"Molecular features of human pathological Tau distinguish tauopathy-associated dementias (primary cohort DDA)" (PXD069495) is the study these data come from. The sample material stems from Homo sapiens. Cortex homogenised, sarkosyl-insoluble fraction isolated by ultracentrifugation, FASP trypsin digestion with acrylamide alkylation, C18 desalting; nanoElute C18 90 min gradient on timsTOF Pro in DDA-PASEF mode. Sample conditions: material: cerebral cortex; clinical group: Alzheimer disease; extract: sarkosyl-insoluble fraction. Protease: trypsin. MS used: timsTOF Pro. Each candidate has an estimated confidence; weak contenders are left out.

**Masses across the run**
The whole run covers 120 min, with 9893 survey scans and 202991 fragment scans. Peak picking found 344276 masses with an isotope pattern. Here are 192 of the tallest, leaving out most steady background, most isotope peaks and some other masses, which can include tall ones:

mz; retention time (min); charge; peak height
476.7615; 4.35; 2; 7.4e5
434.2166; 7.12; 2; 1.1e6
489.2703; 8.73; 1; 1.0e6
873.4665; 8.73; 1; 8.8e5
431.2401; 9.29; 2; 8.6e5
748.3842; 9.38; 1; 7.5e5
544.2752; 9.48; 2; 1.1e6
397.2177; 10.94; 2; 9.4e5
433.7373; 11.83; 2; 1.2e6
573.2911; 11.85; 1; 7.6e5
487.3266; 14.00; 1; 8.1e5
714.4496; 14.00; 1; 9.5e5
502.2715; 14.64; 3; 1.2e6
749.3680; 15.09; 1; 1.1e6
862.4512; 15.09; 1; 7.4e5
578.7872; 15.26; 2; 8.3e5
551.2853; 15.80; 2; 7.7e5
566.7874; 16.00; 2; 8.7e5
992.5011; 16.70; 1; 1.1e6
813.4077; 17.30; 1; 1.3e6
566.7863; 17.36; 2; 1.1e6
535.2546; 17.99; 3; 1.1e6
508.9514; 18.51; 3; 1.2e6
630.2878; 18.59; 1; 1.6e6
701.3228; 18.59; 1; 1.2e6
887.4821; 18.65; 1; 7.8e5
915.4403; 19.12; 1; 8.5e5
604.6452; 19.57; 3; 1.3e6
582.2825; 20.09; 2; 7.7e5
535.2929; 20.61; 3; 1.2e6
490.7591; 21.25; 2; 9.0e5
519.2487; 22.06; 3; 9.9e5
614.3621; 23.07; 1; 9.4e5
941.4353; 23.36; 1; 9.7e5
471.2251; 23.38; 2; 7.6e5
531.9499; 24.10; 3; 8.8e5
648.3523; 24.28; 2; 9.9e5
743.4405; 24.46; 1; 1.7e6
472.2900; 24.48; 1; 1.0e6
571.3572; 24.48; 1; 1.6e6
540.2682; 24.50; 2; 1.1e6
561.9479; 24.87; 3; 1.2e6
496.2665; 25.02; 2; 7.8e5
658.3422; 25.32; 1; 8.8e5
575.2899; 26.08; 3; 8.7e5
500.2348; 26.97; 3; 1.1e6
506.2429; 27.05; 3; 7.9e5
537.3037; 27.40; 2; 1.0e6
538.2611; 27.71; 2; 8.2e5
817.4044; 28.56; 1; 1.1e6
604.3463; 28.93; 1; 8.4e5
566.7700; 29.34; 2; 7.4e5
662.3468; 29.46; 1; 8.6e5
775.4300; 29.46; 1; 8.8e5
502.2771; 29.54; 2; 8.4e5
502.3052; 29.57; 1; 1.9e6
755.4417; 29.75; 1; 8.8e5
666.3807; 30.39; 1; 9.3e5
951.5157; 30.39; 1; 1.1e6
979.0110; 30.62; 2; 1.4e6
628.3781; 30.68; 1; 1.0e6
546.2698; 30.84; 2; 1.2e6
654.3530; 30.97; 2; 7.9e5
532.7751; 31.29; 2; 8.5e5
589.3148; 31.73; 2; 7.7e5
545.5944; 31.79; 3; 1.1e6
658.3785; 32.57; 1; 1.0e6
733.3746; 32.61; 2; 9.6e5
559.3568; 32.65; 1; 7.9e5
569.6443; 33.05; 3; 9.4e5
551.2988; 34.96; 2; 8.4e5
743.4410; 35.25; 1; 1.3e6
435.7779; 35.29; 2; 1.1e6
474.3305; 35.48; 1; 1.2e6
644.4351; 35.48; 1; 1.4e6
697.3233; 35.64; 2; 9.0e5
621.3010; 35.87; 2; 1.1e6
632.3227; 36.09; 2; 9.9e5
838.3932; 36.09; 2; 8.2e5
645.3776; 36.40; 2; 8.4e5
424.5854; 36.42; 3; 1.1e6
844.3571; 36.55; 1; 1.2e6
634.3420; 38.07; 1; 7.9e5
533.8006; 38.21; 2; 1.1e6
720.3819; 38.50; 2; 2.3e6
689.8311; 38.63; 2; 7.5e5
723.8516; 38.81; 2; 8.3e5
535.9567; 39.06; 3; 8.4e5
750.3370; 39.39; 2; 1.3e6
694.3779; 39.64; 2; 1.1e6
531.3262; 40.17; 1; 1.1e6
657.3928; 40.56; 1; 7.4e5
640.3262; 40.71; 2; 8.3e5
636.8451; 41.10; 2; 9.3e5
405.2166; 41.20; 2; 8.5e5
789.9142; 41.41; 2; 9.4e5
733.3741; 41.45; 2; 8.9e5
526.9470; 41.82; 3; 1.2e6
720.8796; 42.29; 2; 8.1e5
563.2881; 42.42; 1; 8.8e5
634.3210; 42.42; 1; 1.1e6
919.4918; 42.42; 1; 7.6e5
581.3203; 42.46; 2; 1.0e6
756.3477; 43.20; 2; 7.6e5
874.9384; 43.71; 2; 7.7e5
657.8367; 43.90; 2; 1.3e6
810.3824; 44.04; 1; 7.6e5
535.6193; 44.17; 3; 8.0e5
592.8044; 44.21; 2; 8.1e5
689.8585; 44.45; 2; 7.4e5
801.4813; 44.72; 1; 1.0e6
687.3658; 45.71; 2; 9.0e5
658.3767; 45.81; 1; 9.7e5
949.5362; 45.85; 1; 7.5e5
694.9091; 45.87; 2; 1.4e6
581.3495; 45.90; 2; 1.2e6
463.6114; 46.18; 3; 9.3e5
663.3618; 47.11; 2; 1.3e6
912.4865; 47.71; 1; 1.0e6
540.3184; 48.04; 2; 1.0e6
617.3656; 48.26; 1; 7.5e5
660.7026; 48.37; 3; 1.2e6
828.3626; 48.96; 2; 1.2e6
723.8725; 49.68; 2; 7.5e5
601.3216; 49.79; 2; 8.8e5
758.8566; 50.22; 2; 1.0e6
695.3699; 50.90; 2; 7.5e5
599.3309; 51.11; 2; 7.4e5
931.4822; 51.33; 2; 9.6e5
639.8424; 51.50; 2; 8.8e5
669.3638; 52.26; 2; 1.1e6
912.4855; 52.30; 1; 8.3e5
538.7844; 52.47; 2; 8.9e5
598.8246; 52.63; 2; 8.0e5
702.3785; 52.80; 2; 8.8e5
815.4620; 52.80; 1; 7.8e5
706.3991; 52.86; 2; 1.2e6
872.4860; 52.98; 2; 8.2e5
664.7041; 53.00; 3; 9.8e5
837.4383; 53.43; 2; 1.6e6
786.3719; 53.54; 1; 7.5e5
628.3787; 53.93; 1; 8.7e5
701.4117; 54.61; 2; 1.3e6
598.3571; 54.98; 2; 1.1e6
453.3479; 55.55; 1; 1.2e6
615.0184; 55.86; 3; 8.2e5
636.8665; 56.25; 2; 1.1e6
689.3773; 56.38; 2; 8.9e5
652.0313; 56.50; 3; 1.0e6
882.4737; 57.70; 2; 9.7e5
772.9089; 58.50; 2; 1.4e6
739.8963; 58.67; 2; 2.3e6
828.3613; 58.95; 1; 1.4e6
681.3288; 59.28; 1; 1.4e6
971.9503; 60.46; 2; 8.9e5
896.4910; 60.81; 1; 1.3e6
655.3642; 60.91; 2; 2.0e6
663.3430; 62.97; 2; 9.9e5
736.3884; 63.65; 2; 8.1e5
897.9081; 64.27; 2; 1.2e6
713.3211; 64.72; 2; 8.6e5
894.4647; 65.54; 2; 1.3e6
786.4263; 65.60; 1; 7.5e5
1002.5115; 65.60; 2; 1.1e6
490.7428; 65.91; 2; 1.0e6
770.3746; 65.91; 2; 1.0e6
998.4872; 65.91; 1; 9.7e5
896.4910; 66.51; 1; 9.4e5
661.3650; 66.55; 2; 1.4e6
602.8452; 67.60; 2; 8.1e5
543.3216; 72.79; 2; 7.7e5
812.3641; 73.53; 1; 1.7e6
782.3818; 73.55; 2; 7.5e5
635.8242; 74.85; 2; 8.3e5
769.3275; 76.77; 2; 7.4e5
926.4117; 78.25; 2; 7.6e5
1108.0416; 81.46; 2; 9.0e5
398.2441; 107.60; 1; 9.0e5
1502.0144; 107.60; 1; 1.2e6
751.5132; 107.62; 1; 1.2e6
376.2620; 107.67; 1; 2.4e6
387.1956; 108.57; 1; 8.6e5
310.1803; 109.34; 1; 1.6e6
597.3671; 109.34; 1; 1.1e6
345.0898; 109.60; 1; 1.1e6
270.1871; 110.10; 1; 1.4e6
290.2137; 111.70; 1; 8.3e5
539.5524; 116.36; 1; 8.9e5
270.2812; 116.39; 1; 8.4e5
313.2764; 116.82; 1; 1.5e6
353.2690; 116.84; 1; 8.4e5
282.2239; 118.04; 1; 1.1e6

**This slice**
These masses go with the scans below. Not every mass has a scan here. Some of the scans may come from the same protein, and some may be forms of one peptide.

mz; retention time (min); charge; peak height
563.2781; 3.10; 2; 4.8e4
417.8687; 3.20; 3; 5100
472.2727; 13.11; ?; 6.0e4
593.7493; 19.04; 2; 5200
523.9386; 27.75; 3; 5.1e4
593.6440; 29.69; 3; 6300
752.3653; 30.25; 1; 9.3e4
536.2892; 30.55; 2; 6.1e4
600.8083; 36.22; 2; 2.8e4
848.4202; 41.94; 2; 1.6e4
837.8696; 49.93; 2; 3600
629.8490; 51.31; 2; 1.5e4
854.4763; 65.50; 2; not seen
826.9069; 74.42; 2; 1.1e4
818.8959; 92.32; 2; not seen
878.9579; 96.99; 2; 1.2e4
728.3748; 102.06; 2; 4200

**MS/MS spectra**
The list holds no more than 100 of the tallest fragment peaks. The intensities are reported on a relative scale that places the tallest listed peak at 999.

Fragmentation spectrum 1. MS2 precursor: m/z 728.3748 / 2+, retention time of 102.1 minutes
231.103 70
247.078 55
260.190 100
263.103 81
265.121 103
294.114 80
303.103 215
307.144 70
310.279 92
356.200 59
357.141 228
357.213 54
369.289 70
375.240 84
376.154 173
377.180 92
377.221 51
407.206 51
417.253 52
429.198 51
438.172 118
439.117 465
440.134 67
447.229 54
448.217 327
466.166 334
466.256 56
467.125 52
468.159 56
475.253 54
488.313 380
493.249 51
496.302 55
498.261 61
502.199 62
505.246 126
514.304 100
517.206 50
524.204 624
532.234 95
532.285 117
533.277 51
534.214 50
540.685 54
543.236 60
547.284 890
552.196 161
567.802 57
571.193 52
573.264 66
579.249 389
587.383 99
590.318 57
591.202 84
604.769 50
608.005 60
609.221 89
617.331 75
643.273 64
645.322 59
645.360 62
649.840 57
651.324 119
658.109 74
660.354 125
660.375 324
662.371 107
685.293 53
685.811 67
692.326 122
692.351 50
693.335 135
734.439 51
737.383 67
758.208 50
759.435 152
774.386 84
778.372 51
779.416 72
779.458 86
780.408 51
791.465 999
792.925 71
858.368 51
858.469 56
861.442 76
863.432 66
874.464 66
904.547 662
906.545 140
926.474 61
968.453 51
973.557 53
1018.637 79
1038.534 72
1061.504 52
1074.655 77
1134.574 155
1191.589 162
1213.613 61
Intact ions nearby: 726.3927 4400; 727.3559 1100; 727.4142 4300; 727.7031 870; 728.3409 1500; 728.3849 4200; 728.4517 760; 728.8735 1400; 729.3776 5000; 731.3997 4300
Peak identities:
* 357.21 = y3-H2O
* 439.12 = b4
* 475.25 = int FVLD
* 488.31 = y4
* 524.20 = a5
* 552.20 = b5
* 587.38 = y5
* 734.44 = y6
* 791.47 = y7
* 904.55 = y8
* 968.45 = b9
* 1074.66 = y10
Top hit: TEC[Trioxidation]GLLGFVLDLK, 90%
From: Plasma membrane calcium-transporting ATPase 2 (ATP2B2, Q01814)

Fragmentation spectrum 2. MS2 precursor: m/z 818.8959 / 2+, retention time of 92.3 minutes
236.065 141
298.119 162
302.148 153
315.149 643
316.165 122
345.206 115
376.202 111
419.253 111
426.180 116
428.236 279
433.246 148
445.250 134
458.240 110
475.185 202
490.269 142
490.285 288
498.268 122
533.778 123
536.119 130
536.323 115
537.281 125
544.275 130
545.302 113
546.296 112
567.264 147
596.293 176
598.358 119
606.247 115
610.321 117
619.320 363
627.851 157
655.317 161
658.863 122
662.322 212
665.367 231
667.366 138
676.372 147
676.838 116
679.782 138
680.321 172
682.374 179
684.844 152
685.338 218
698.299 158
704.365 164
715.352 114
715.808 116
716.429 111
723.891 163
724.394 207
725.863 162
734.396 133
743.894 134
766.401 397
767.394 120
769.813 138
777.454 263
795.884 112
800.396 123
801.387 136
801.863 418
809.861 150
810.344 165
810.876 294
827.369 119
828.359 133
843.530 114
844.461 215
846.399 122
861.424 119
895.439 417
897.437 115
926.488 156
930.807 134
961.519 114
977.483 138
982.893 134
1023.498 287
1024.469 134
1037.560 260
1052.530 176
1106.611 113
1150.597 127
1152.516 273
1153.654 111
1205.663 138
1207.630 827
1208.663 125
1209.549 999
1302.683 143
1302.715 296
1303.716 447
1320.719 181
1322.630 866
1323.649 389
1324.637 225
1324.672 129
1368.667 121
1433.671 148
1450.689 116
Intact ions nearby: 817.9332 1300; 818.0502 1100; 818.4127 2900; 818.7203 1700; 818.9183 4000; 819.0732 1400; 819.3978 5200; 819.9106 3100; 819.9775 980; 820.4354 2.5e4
Peak identities:
* 298.12 = b2-NH3
* 315.15 = b2
* 419.25 = y3
* 428.24 = b3
* 490.29 = y4
* 596.29 = b5-H2O
* 619.32 = y5
* 725.86 = y12 2+
* 766.40 = y6
* 895.44 = y7
* 1023.50 = y8
* 1152.52 = y9
* 1209.55 = y10
* 1322.63 = y11
* 1433.67 = y12-NH3
* 1450.69 = y12
Top hit: WQIGEQEFEALMR, 99%
From: Alpha-adducin (ADD1, P35611)

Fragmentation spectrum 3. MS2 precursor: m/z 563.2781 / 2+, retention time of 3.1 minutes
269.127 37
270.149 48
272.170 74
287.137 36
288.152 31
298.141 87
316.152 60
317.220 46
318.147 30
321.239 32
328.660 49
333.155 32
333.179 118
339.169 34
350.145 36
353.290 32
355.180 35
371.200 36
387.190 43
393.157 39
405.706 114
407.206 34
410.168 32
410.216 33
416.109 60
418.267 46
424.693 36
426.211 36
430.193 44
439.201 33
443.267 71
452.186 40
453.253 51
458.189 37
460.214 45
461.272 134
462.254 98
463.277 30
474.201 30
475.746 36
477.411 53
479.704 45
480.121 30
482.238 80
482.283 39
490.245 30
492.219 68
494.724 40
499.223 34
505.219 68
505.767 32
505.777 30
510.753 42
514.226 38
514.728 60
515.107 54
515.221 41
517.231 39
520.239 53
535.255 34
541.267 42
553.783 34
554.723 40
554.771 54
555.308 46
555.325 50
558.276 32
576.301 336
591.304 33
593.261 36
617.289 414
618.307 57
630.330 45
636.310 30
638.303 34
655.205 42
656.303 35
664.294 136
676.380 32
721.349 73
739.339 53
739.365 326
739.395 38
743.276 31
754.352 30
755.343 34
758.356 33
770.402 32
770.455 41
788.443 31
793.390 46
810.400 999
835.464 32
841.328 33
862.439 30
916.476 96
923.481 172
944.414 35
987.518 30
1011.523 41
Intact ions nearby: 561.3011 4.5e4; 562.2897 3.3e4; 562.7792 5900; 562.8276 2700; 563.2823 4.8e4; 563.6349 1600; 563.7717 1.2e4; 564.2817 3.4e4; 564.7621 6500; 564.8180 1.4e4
Peak identities:
* 288.15 = a3
* 298.14 = b3-H2O
* 316.15 = b3
* 333.18 = y3
* 387.19 = b4
* 405.71 = y7 2+
* 430.19 = int DKGE
* 443.27 = y4-H2O
* 461.27 = y4
* 462.25 = y8 2+
* 505.77 = y9 2+
* 554.77 = p-NH3 2+
* 576.30 = y5
* 721.35 = y6-H2O
* 739.37 = y6
* 810.40 = y7
* 923.48 = y8
Top hit: DSIAYDKGEK, 99%
From: Alpha-adducin (ADD1, P35611)

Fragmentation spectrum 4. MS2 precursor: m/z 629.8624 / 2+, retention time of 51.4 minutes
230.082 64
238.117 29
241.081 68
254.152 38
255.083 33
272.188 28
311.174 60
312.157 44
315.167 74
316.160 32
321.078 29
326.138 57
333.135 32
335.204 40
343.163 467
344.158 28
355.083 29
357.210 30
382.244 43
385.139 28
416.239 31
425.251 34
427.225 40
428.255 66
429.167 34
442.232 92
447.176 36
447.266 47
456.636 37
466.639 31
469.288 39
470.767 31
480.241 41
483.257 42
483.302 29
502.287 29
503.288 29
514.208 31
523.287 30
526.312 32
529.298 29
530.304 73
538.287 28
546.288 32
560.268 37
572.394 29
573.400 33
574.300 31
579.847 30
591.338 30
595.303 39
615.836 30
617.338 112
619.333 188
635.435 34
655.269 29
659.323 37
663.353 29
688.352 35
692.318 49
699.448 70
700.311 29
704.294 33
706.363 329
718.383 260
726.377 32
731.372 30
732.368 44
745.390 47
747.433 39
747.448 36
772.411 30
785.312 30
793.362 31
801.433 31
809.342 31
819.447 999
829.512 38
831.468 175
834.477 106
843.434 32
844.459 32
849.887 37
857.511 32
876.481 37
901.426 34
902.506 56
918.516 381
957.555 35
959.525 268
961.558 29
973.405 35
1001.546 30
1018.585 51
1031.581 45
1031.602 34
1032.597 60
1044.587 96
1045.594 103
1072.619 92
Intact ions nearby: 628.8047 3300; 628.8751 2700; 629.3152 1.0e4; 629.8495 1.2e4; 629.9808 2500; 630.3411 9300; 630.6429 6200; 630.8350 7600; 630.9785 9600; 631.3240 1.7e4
Peak identities:
* 357.21 = b4
* 416.24 = y7 2+
* 428.26 = b5
* 530.30 = y4
* 617.34 = y5
* 718.38 = y6
* 831.47 = y7
* 902.51 = y8
* 959.53 = y9
* 1072.62 = y10
Top hit: SVLGAITSVQQR, 99%
From: Eukaryotic peptide chain release factor subunit 1 (ETF1, P62495)

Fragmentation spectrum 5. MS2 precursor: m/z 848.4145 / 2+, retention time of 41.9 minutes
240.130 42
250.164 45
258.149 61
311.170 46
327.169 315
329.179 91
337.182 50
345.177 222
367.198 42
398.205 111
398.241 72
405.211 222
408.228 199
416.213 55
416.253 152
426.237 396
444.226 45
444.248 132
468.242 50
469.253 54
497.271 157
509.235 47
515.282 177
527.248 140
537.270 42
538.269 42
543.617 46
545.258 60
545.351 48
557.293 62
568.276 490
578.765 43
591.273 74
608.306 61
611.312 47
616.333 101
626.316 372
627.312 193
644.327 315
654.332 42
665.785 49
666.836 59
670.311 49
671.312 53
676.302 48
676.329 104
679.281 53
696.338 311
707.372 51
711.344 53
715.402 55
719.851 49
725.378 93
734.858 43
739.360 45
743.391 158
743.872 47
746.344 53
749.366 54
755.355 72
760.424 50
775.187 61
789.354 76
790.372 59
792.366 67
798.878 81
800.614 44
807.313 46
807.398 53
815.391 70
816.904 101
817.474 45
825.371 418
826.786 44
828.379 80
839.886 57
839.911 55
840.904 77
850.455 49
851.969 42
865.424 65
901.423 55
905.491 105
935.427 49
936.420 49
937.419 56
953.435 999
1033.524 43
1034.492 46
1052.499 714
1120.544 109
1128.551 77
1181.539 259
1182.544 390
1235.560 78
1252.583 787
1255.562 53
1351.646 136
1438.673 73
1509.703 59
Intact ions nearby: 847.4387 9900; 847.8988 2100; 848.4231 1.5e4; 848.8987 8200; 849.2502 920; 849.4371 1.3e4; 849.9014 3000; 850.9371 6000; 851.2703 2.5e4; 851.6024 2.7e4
Peak identities:
* 240.13 = b3-H2O
* 258.15 = b3
* 327.17 = b4-H2O
* 329.18 = int ASVA
* 345.18 = b4
* 405.21 = y3
* 416.25 = a5
* 426.24 = b5-H2O
* 444.25 = b5
* 497.27 = b6-H2O
* 515.28 = b6
* 568.28 = y4
* 591.27 = y9 2+
* 616.33 = a7
* 626.32 = b7-H2O
* 644.33 = b7
* 676.33 = y11 2+
* 696.34 = y5
* 711.34 = y12-NH3 2+
* 715.40 = a8
* 719.85 = y12 2+
* 725.38 = b8-H2O
* 743.39 = b8
* 746.34 = y13-H2O 2+
* 755.36 = y13 2+
* 790.37 = y14-NH3 2+
* 798.88 = y14 2+
* 825.37 = y6
* 839.91 = p-NH3 2+
* 935.43 = y7-H2O
* 936.42 = y7-NH3
* 937.42 = y7-NH3 M+1
* 953.44 = y7
* 1034.49 = y8-H2O
* 1052.50 = y8
* 1128.55 = b11
* 1181.54 = y9
* 1235.56 = y10-NH3
* 1252.58 = y10
* 1351.65 = y11
* 1438.67 = y12
* 1509.70 = y13
Top hit: VSASVAEVQEQYTER, 99%
From: Inverted formin-2 (INF2, Q27J81)

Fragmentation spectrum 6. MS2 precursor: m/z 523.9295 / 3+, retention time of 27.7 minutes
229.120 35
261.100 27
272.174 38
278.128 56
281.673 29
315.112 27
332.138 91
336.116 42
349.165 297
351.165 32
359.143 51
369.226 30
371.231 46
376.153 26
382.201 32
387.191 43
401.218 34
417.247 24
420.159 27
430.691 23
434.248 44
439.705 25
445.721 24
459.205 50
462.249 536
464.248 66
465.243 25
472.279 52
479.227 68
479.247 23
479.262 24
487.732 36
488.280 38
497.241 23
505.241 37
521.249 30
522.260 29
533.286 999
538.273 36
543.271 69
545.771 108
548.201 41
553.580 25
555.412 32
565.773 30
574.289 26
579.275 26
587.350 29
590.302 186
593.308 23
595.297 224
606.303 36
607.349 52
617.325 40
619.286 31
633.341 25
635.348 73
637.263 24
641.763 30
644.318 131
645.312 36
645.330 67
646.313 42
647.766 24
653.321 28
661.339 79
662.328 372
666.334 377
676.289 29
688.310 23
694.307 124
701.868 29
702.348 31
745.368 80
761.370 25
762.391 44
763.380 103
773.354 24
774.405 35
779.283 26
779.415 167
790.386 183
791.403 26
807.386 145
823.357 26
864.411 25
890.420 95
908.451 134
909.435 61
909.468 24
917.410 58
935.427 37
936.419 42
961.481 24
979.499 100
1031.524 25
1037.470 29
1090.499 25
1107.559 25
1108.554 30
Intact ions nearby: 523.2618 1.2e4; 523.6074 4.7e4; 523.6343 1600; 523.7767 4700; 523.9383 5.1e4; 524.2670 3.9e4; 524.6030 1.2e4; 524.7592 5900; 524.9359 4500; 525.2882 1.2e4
Peak identities:
* 332.14 = y2-NH3
* 349.17 = y2
* 371.23 = b3
* 439.71 = y7 2+
* 445.72 = b8-H2O 2+
* 459.21 = y8-H2O 2+
* 462.25 = y3
* 472.28 = b4
* 533.29 = y4
* 607.35 = a5
* 617.33 = b5-H2O
* 635.35 = b5
* 644.32 = y5-H2O
* 645.31 = y5-NH3
* 662.33 = y5
* 745.37 = y6-H2O
* 763.38 = y6
* 807.39 = b7
* 890.42 = b8-H2O
* 908.45 = b8
* 917.41 = y8-H2O
* 935.43 = y8
* 1037.47 = b9
* 1090.50 = b10-H2O
Top hit: IKETYGDTEAIC[Propionamide]R, 99%
From: Plasma membrane calcium-transporting ATPase 2 (ATP2B2, Q01814)

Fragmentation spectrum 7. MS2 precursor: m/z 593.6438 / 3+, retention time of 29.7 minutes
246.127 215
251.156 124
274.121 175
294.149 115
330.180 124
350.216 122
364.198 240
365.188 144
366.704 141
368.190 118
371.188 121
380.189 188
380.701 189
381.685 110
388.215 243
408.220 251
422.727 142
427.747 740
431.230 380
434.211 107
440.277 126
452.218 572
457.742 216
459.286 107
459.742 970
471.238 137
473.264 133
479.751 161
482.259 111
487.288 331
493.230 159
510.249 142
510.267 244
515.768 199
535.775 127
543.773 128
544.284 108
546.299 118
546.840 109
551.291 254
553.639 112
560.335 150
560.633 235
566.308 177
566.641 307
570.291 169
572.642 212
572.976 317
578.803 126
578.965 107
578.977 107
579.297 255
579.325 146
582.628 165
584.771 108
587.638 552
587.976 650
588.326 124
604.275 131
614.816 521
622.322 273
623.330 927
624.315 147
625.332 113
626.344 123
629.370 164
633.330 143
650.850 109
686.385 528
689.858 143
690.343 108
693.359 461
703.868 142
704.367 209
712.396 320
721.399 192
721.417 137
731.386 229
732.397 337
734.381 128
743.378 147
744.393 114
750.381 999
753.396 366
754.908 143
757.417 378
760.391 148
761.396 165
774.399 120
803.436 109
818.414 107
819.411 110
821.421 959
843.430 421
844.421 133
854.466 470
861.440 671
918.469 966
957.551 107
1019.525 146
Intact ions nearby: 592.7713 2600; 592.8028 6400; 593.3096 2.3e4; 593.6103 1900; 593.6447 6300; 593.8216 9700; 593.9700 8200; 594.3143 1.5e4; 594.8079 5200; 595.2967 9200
Peak identities:
* 246.13 = a2
* 274.12 = b2
* 294.15 = y2
* 350.22 = int VHI
* 365.19 = y3
* 368.19 = int PAGAA
* 380.70 = b6 2+
* 431.23 = b7 2+
* 434.21 = y4-H2O
* 452.22 = y4
* 459.74 = y10 2+
* 479.75 = b8 2+
* 487.29 = y5-CH4SO
* 510.25 = b4
* 510.27 = y11 2+
* 543.77 = b10 2+
* 551.29 = y5
* 570.29 = b11-H2O 2+
* 578.80 = y12 2+
* 579.30 = b11 2+
* 587.64 = p-H2O 3+
* 587.98 = p-NH3 3+
* 614.82 = b12 2+
* 622.32 = y6
* 623.33 = b5
* 686.39 = y8-CH4SO
* 693.36 = y7
* 703.87 = y14 2+
* 704.37 = y14 2+ M+1
* 721.40 = y15-CH4SO 2+
* 732.40 = a6
* 734.38 = b15-H2O 2+
* 743.38 = b15 2+
* 744.39 = y15-H2O 2+
* 750.38 = y8
* 753.40 = y15 2+
* 757.42 = y9-CH4SO
* 760.39 = b6
* 821.42 = y9
* 843.43 = b7-H2O
* 861.44 = b7
* 918.47 = y10
* 1019.53 = y11
Top hit: C[Propionamide]VVHIHTPAGAAVSAM[Oxidation]K, 99%
From: Alpha-adducin (ADD1, P35611)

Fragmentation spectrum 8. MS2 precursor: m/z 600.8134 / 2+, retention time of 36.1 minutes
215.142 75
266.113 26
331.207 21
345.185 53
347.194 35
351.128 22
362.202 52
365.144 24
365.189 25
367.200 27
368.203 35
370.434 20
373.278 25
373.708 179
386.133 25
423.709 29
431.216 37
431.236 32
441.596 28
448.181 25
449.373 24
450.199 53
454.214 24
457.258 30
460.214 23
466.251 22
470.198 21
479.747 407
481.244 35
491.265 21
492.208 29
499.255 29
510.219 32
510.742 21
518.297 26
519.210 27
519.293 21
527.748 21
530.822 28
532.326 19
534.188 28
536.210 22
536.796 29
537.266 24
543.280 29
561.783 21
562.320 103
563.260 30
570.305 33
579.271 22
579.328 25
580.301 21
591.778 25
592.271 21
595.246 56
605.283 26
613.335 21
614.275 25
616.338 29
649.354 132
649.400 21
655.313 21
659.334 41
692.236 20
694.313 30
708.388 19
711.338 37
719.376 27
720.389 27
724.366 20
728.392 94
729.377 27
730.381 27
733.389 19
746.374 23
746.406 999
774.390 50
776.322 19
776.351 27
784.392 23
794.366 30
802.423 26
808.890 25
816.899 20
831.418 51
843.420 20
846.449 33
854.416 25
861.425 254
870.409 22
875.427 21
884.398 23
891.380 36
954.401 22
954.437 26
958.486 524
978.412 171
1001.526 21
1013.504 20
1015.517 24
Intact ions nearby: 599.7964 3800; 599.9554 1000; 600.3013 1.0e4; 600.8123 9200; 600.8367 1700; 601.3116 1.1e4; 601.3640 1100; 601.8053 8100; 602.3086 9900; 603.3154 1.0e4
Peak identities:
* 215.14 = a2
* 362.20 = y3
* 365.19 = y7-NH3 2+
* 373.71 = y7 2+
* 431.22 = y8 2+
* 479.75 = y9 2+
* 499.26 = int PSSIN
* 562.32 = y5
* 649.35 = y6
* 728.39 = y7-H2O
* 729.38 = y7-NH3
* 746.41 = y7
* 843.42 = y8-H2O
* 861.43 = y8
* 958.49 = y9
Top hit: EIPDPSSINTK, 99%
From: Plasma membrane calcium-transporting ATPase 2 (ATP2B2, Q01814)

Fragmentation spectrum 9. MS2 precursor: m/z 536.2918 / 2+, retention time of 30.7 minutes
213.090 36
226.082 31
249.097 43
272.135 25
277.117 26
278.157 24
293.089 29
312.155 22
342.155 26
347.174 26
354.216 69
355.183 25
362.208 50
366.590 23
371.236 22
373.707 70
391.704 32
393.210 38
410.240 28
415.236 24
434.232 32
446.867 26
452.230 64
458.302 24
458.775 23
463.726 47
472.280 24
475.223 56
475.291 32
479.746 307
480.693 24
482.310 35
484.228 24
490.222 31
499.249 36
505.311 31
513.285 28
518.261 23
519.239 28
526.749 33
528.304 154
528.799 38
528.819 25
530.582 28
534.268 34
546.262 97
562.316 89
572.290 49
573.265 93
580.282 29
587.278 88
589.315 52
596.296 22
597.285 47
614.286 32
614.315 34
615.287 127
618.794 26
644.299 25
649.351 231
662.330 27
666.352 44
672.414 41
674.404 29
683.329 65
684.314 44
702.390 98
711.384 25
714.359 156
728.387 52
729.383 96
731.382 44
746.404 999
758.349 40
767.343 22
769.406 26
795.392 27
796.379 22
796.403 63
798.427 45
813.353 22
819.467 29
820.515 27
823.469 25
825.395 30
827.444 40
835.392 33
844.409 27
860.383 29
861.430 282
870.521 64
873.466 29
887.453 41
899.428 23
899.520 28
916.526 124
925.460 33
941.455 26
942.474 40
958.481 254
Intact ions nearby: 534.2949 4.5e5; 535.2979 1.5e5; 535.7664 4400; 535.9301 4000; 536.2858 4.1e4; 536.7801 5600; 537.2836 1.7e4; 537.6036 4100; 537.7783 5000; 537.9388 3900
Relative to scan 8, this peptide measures about 129.04 Da lighter. Shared peaks include that scan's y3, y5, y6, y7, y7 2+, y8, y9 and y9 2+.
Peak identities:
* 362.21 = y3
* 373.71 = y7 2+
* 475.29 = y4
* 479.75 = y9 2+
* 499.25 = int PSSIN
* 562.32 = y5
* 597.29 = b6
* 649.35 = y6
* 728.39 = y7-H2O
* 729.38 = y7-NH3
* 746.40 = y7
* 844.41 = y8-NH3
* 861.43 = y8
* 925.46 = b9
* 941.46 = y9-NH3
* 958.48 = y9
Top hit: IPDPSSINTK, 99%
From: Plasma membrane calcium-transporting ATPase 2 (ATP2B2, Q01814)

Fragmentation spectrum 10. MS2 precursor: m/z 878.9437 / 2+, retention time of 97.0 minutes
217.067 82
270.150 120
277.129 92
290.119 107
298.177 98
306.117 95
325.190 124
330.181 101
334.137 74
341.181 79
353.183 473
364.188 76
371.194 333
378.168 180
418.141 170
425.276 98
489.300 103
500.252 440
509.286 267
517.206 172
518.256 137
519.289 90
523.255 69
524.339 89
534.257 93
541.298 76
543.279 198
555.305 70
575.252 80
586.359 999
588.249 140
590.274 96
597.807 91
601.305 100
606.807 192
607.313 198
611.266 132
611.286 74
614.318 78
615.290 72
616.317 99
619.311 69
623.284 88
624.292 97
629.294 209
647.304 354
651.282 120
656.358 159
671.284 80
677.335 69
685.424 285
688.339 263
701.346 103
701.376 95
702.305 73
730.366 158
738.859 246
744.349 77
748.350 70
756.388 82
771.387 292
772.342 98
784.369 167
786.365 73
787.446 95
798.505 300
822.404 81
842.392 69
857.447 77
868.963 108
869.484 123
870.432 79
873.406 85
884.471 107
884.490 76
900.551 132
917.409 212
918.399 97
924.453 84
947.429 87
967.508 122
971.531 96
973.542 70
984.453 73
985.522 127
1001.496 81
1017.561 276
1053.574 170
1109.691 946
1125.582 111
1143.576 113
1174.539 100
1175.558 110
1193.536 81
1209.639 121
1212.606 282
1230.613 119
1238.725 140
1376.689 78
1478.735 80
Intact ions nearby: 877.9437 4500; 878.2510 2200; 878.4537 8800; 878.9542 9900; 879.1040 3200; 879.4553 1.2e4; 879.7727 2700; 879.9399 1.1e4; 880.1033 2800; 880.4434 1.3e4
Peak identities:
* 364.19 = y3
* 543.28 = b6
* 656.36 = b7
* 771.39 = b8
* 772.34 = y7
* 870.43 = p-NH3 2+
* 873.41 = y8
* 884.47 = b9
* 967.51 = b10-H2O
* 985.52 = b10
* 1125.58 = b12-H2O
* 1143.58 = b12
* 1212.61 = b13-H2O
* 1230.61 = b13
Top hit: LGISGDIDLTSASYTMI, 90%
From: Galectin-3 (LGALS3, P17931)

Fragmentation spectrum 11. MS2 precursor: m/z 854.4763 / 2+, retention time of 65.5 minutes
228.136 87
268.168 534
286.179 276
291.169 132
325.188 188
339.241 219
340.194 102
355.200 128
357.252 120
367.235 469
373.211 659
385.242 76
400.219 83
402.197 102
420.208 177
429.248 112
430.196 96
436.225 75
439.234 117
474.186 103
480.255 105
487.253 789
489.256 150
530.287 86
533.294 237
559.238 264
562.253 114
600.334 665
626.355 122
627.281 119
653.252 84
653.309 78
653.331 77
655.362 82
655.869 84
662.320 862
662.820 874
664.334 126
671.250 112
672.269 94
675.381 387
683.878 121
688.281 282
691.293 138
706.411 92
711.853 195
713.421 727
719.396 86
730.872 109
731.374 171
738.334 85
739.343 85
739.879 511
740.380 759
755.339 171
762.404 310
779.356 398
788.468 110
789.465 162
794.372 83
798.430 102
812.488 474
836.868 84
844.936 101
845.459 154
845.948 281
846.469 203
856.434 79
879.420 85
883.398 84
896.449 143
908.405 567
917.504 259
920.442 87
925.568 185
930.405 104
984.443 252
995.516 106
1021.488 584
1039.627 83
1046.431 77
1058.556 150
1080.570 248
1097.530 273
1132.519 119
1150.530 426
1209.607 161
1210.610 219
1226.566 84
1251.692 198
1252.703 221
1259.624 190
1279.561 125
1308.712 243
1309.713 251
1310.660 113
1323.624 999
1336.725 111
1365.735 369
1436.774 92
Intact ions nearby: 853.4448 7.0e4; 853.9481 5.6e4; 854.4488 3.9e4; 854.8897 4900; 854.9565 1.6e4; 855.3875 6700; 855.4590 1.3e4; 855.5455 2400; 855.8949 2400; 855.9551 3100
Peak identities:
* 325.19 = b4-H2O
* 355.20 = y3-H2O
* 373.21 = y3
* 400.22 = b5
* 439.23 = b6-H2O
* 487.25 = y4
* 600.33 = y5
* 626.36 = y11 2+
* 713.42 = y6
* 762.40 = y15 2+
* 812.49 = y7
* 845.46 = p-H2O 2+
* 845.95 = p-NH3 2+
* 879.42 = b10-NH3
* 896.45 = b10
* 925.57 = y8
* 995.52 = b11
* 1039.63 = y9
* 1251.69 = y11
* 1252.70 = y11 M+1
* 1308.71 = y12
* 1309.71 = y12 M+1
* 1365.74 = y13
* 1436.77 = y14
Top hit: LASAGGPDNLVLLNPEK, 99%
From: Alpha-adducin (ADD1, P35611)

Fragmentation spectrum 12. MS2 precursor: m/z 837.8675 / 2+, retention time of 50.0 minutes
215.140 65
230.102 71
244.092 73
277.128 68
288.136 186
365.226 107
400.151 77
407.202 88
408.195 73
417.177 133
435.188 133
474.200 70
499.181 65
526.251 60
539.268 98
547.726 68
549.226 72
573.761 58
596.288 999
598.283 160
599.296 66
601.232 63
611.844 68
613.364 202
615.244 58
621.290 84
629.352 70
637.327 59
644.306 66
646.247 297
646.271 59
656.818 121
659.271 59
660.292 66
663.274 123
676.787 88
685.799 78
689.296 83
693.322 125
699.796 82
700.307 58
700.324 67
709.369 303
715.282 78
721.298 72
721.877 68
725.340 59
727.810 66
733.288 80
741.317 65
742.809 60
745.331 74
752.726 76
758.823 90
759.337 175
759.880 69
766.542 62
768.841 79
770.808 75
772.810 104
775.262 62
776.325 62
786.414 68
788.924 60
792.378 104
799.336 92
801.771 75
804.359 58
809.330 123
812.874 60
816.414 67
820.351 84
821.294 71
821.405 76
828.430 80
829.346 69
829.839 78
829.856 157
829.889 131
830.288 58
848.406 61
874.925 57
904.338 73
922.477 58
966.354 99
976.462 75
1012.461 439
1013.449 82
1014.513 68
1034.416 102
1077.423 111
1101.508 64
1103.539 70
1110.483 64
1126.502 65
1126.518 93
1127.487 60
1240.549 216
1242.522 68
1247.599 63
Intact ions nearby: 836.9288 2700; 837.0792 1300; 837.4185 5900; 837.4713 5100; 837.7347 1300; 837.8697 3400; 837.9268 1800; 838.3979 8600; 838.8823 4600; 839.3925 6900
Peak identities:
* 288.14 = b3-H2O
* 417.18 = b4-H2O
* 435.19 = b4
* 474.20 = int C[Propionamide]EIG
* 539.27 = y4
* 549.23 = b5
* 596.29 = y5
* 646.25 = b6-NH3
* 663.27 = b6
* 676.79 = y11-NH3 2+
* 709.37 = y6
* 758.82 = y12 2+
* 829.35 = p-NH3 2+
* 966.35 = b8
* 1012.46 = y8
* 1126.50 = y9
* 1240.55 = y10
Top hit: ASFENNC[Propionamide]EIGC[Propionamide]FAK, 99%
From: Eukaryotic translation initiation factor 6 (EIF6, P56537)

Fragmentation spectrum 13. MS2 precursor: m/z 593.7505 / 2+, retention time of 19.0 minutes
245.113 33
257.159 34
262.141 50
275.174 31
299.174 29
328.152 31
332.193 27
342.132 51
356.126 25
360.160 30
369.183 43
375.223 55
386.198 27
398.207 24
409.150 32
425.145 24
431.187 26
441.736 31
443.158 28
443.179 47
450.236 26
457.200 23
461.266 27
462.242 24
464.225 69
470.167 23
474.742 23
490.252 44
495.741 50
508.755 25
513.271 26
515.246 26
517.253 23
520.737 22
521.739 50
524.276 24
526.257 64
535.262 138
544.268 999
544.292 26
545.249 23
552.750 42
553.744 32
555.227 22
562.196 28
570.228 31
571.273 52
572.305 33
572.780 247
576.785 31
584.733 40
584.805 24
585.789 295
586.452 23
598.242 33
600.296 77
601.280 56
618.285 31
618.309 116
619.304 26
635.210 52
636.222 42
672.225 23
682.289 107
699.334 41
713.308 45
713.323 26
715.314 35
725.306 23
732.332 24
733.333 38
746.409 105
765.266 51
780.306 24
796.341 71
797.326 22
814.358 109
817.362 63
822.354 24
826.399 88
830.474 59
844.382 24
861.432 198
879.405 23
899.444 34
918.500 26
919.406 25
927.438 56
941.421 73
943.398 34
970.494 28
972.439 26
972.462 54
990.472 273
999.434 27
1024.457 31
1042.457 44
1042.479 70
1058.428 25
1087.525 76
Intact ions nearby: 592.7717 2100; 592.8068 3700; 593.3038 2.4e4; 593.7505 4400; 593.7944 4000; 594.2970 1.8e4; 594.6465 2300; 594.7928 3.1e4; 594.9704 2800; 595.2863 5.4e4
Peak identities:
* 257.16 = y2-H2O
* 275.17 = y2
* 386.20 = y3-H2O
* 517.25 = y4-H2O
* 535.26 = y4
* 584.73 = p-H2O 2+
* 635.21 = b5-NH3
* 682.29 = y5
* 732.33 = y6-CH4SO
* 765.27 = b6-H2O
* 796.34 = y6
* 879.41 = y7-CH4SO
* 943.40 = y7
* 1058.43 = y8
Top hit: QDFNM[Oxidation]MEQK, 90%
From: Alpha-adducin (ADD1, P35611)

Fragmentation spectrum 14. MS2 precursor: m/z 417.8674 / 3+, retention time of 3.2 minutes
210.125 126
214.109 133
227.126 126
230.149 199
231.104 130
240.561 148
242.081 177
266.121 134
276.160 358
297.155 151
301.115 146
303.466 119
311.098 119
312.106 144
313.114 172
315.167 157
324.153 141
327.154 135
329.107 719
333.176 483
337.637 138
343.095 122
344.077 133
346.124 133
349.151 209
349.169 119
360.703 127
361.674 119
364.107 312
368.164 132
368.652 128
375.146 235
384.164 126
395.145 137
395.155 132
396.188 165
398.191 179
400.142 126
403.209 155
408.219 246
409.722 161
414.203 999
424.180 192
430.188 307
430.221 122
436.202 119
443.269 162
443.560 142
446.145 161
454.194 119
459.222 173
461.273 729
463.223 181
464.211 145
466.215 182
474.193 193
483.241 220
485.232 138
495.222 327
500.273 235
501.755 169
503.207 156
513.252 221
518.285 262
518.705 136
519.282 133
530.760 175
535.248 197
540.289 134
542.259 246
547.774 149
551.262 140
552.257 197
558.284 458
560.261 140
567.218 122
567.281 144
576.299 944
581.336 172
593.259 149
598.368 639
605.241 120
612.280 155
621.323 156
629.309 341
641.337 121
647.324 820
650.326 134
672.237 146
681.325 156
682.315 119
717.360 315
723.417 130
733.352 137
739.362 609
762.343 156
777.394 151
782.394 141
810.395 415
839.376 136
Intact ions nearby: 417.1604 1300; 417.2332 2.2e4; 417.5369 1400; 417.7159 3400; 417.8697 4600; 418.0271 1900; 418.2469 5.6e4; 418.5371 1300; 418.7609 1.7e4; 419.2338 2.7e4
Peak identities:
* 242.08 = b3-H2O
* 276.16 = y2
* 301.12 = a4
* 311.10 = b4-H2O
* 315.17 = y3-H2O
* 329.11 = b4
* 333.18 = y3
* 361.67 = y6-NH3 2+
* 424.18 = b5-H2O
* 461.27 = y4
* 464.21 = int YDKG
* 495.22 = b6-H2O
* 558.28 = y5-H2O
* 576.30 = y5
* 739.36 = y6
* 810.40 = y7
Top hit: GSDS[Dehydrated]IAYDKGEK, 35%; or GS[Dehydrated]DSIAYDKGEK, 25%; or GSD[Dehydrated]SIAYDKGEK, 25%
Same sequence; the site is what is uncertain.
From: Alpha-adducin (ADD1, P35611)

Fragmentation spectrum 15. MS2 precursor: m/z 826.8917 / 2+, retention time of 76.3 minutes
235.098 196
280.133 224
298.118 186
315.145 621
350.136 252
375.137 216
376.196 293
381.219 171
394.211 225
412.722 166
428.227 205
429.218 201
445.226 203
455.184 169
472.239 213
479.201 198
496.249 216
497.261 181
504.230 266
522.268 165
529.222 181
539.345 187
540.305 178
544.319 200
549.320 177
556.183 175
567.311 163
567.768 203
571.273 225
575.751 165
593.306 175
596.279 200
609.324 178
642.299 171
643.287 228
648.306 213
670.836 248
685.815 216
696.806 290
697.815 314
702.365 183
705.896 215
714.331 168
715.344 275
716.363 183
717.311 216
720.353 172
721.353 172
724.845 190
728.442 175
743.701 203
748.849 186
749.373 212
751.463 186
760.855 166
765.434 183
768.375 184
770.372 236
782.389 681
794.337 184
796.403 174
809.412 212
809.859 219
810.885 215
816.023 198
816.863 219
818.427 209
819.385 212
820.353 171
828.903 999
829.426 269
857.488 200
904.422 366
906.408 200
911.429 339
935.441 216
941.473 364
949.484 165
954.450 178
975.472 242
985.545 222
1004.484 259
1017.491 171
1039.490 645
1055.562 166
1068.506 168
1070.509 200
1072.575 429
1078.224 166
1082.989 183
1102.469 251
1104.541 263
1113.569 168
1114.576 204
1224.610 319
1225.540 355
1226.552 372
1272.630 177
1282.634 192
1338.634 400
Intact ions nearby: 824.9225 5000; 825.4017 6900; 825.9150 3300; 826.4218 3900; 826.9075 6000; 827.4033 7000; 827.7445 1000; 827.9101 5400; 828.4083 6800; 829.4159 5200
Relative to scan 2, this peptide measures about 15.99 Da heavier. The peaks in common include scan 2's b2 and b3. Moved by the same mass: that scan's y6 to 782.39, y7 to 911.43, y8 to 1039.49, y10 to 1225.54, y11 to 1338.63.
Peak identities:
* 298.12 = b2-NH3
* 315.15 = b2
* 428.23 = b3
* 596.28 = b5-H2O
* 724.85 = y12-H2O 2+
* 782.39 = y6
* 911.43 = y7
* 1039.49 = y8
* 1225.54 = y10
* 1226.55 = y10 M+1
* 1338.63 = y11
Top hit: WQIGEQEFEALM[Oxidation]R, 90%
From: Alpha-adducin (ADD1, P35611)

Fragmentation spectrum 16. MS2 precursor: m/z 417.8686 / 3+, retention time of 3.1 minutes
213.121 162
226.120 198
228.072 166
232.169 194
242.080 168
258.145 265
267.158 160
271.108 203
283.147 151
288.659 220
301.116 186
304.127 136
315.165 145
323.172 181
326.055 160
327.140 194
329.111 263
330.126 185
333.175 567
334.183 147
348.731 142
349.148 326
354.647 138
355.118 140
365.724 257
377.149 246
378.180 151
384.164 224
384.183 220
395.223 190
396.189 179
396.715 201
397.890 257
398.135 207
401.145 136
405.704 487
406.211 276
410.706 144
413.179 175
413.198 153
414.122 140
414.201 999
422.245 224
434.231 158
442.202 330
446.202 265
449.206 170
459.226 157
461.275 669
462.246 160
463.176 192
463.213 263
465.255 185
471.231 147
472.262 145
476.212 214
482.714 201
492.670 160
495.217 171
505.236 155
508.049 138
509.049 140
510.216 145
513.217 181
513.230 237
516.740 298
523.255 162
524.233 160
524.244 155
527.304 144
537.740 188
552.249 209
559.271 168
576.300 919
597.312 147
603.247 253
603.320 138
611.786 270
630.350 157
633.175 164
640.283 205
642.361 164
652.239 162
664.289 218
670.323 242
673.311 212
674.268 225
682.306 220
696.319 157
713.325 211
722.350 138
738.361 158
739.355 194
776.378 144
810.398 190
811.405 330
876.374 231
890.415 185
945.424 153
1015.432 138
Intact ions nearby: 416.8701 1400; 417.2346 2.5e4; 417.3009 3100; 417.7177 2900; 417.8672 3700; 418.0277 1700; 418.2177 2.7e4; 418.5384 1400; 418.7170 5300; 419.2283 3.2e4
Peak identities:
* 242.08 = b3-H2O
* 258.15 = y2-H2O
* 301.12 = a4
* 315.17 = y3-H2O
* 329.11 = b4
* 333.18 = y3
* 405.70 = y7 2+
* 414.20 = a5
* 442.20 = b5
* 461.28 = y4
* 462.25 = y8 2+
* 495.22 = b6-H2O
* 513.23 = b6
* 559.27 = y5-NH3
* 576.30 = y5
* 722.35 = y6-NH3
* 739.36 = y6
* 810.40 = y7
Top hit: GSDS[Dehydrated]IAYDKGEK, 35%; or GS[Dehydrated]DSIAYDKGEK, 25%; or GSD[Dehydrated]SIAYDKGEK, 25%
Same sequence; the site is what is uncertain.
From: Alpha-adducin (ADD1, P35611)

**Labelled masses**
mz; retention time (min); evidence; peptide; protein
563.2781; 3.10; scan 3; DSIAYDKGEK; ADD1
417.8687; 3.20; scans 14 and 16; GSDS[Dehydrated]IAYDKGEK (site uncertain); ADD1
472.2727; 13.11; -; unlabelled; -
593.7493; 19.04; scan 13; QDFNM[Oxidation]MEQK; ADD1
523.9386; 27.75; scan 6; IKETYGDTEAIC[Propionamide]R; ATP2B2
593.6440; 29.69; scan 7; C[Propionamide]VVHIHTPAGAAVSAM[Oxidation]K; ADD1
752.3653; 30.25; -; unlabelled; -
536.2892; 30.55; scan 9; IPDPSSINTK; ATP2B2
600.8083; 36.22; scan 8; EIPDPSSINTK; ATP2B2
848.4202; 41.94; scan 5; VSASVAEVQEQYTER; INF2
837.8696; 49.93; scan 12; ASFENNC[Propionamide]EIGC[Propionamide]FAK; EIF6
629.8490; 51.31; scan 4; SVLGAITSVQQR; ETF1
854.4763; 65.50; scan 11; LASAGGPDNLVLLNPEK; ADD1
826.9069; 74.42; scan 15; WQIGEQEFEALM[Oxidation]R; ADD1
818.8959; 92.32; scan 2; WQIGEQEFEALMR; ADD1
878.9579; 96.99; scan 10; LGISGDIDLTSASYTMI; LGALS3
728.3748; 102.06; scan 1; TEC[Trioxidation]GLLGFVLDLK; ATP2B2

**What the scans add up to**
- Scans 1, 6, 8 and 9: 4 peptides of Plasma membrane calcium-transporting ATPase 2 (ATP2B2, Q01814). These scans cover residues 46-58, 523-533 and 569-581 of its 1243 residues.
- Scans 2, 3, 7, 11, 13, 14, 15 and 16: 6 peptides of Alpha-adducin (ADD1, P35611). These scans cover residues 47-55, 132-143, 236-252, 332-348 and 370-382 of its 737 residues.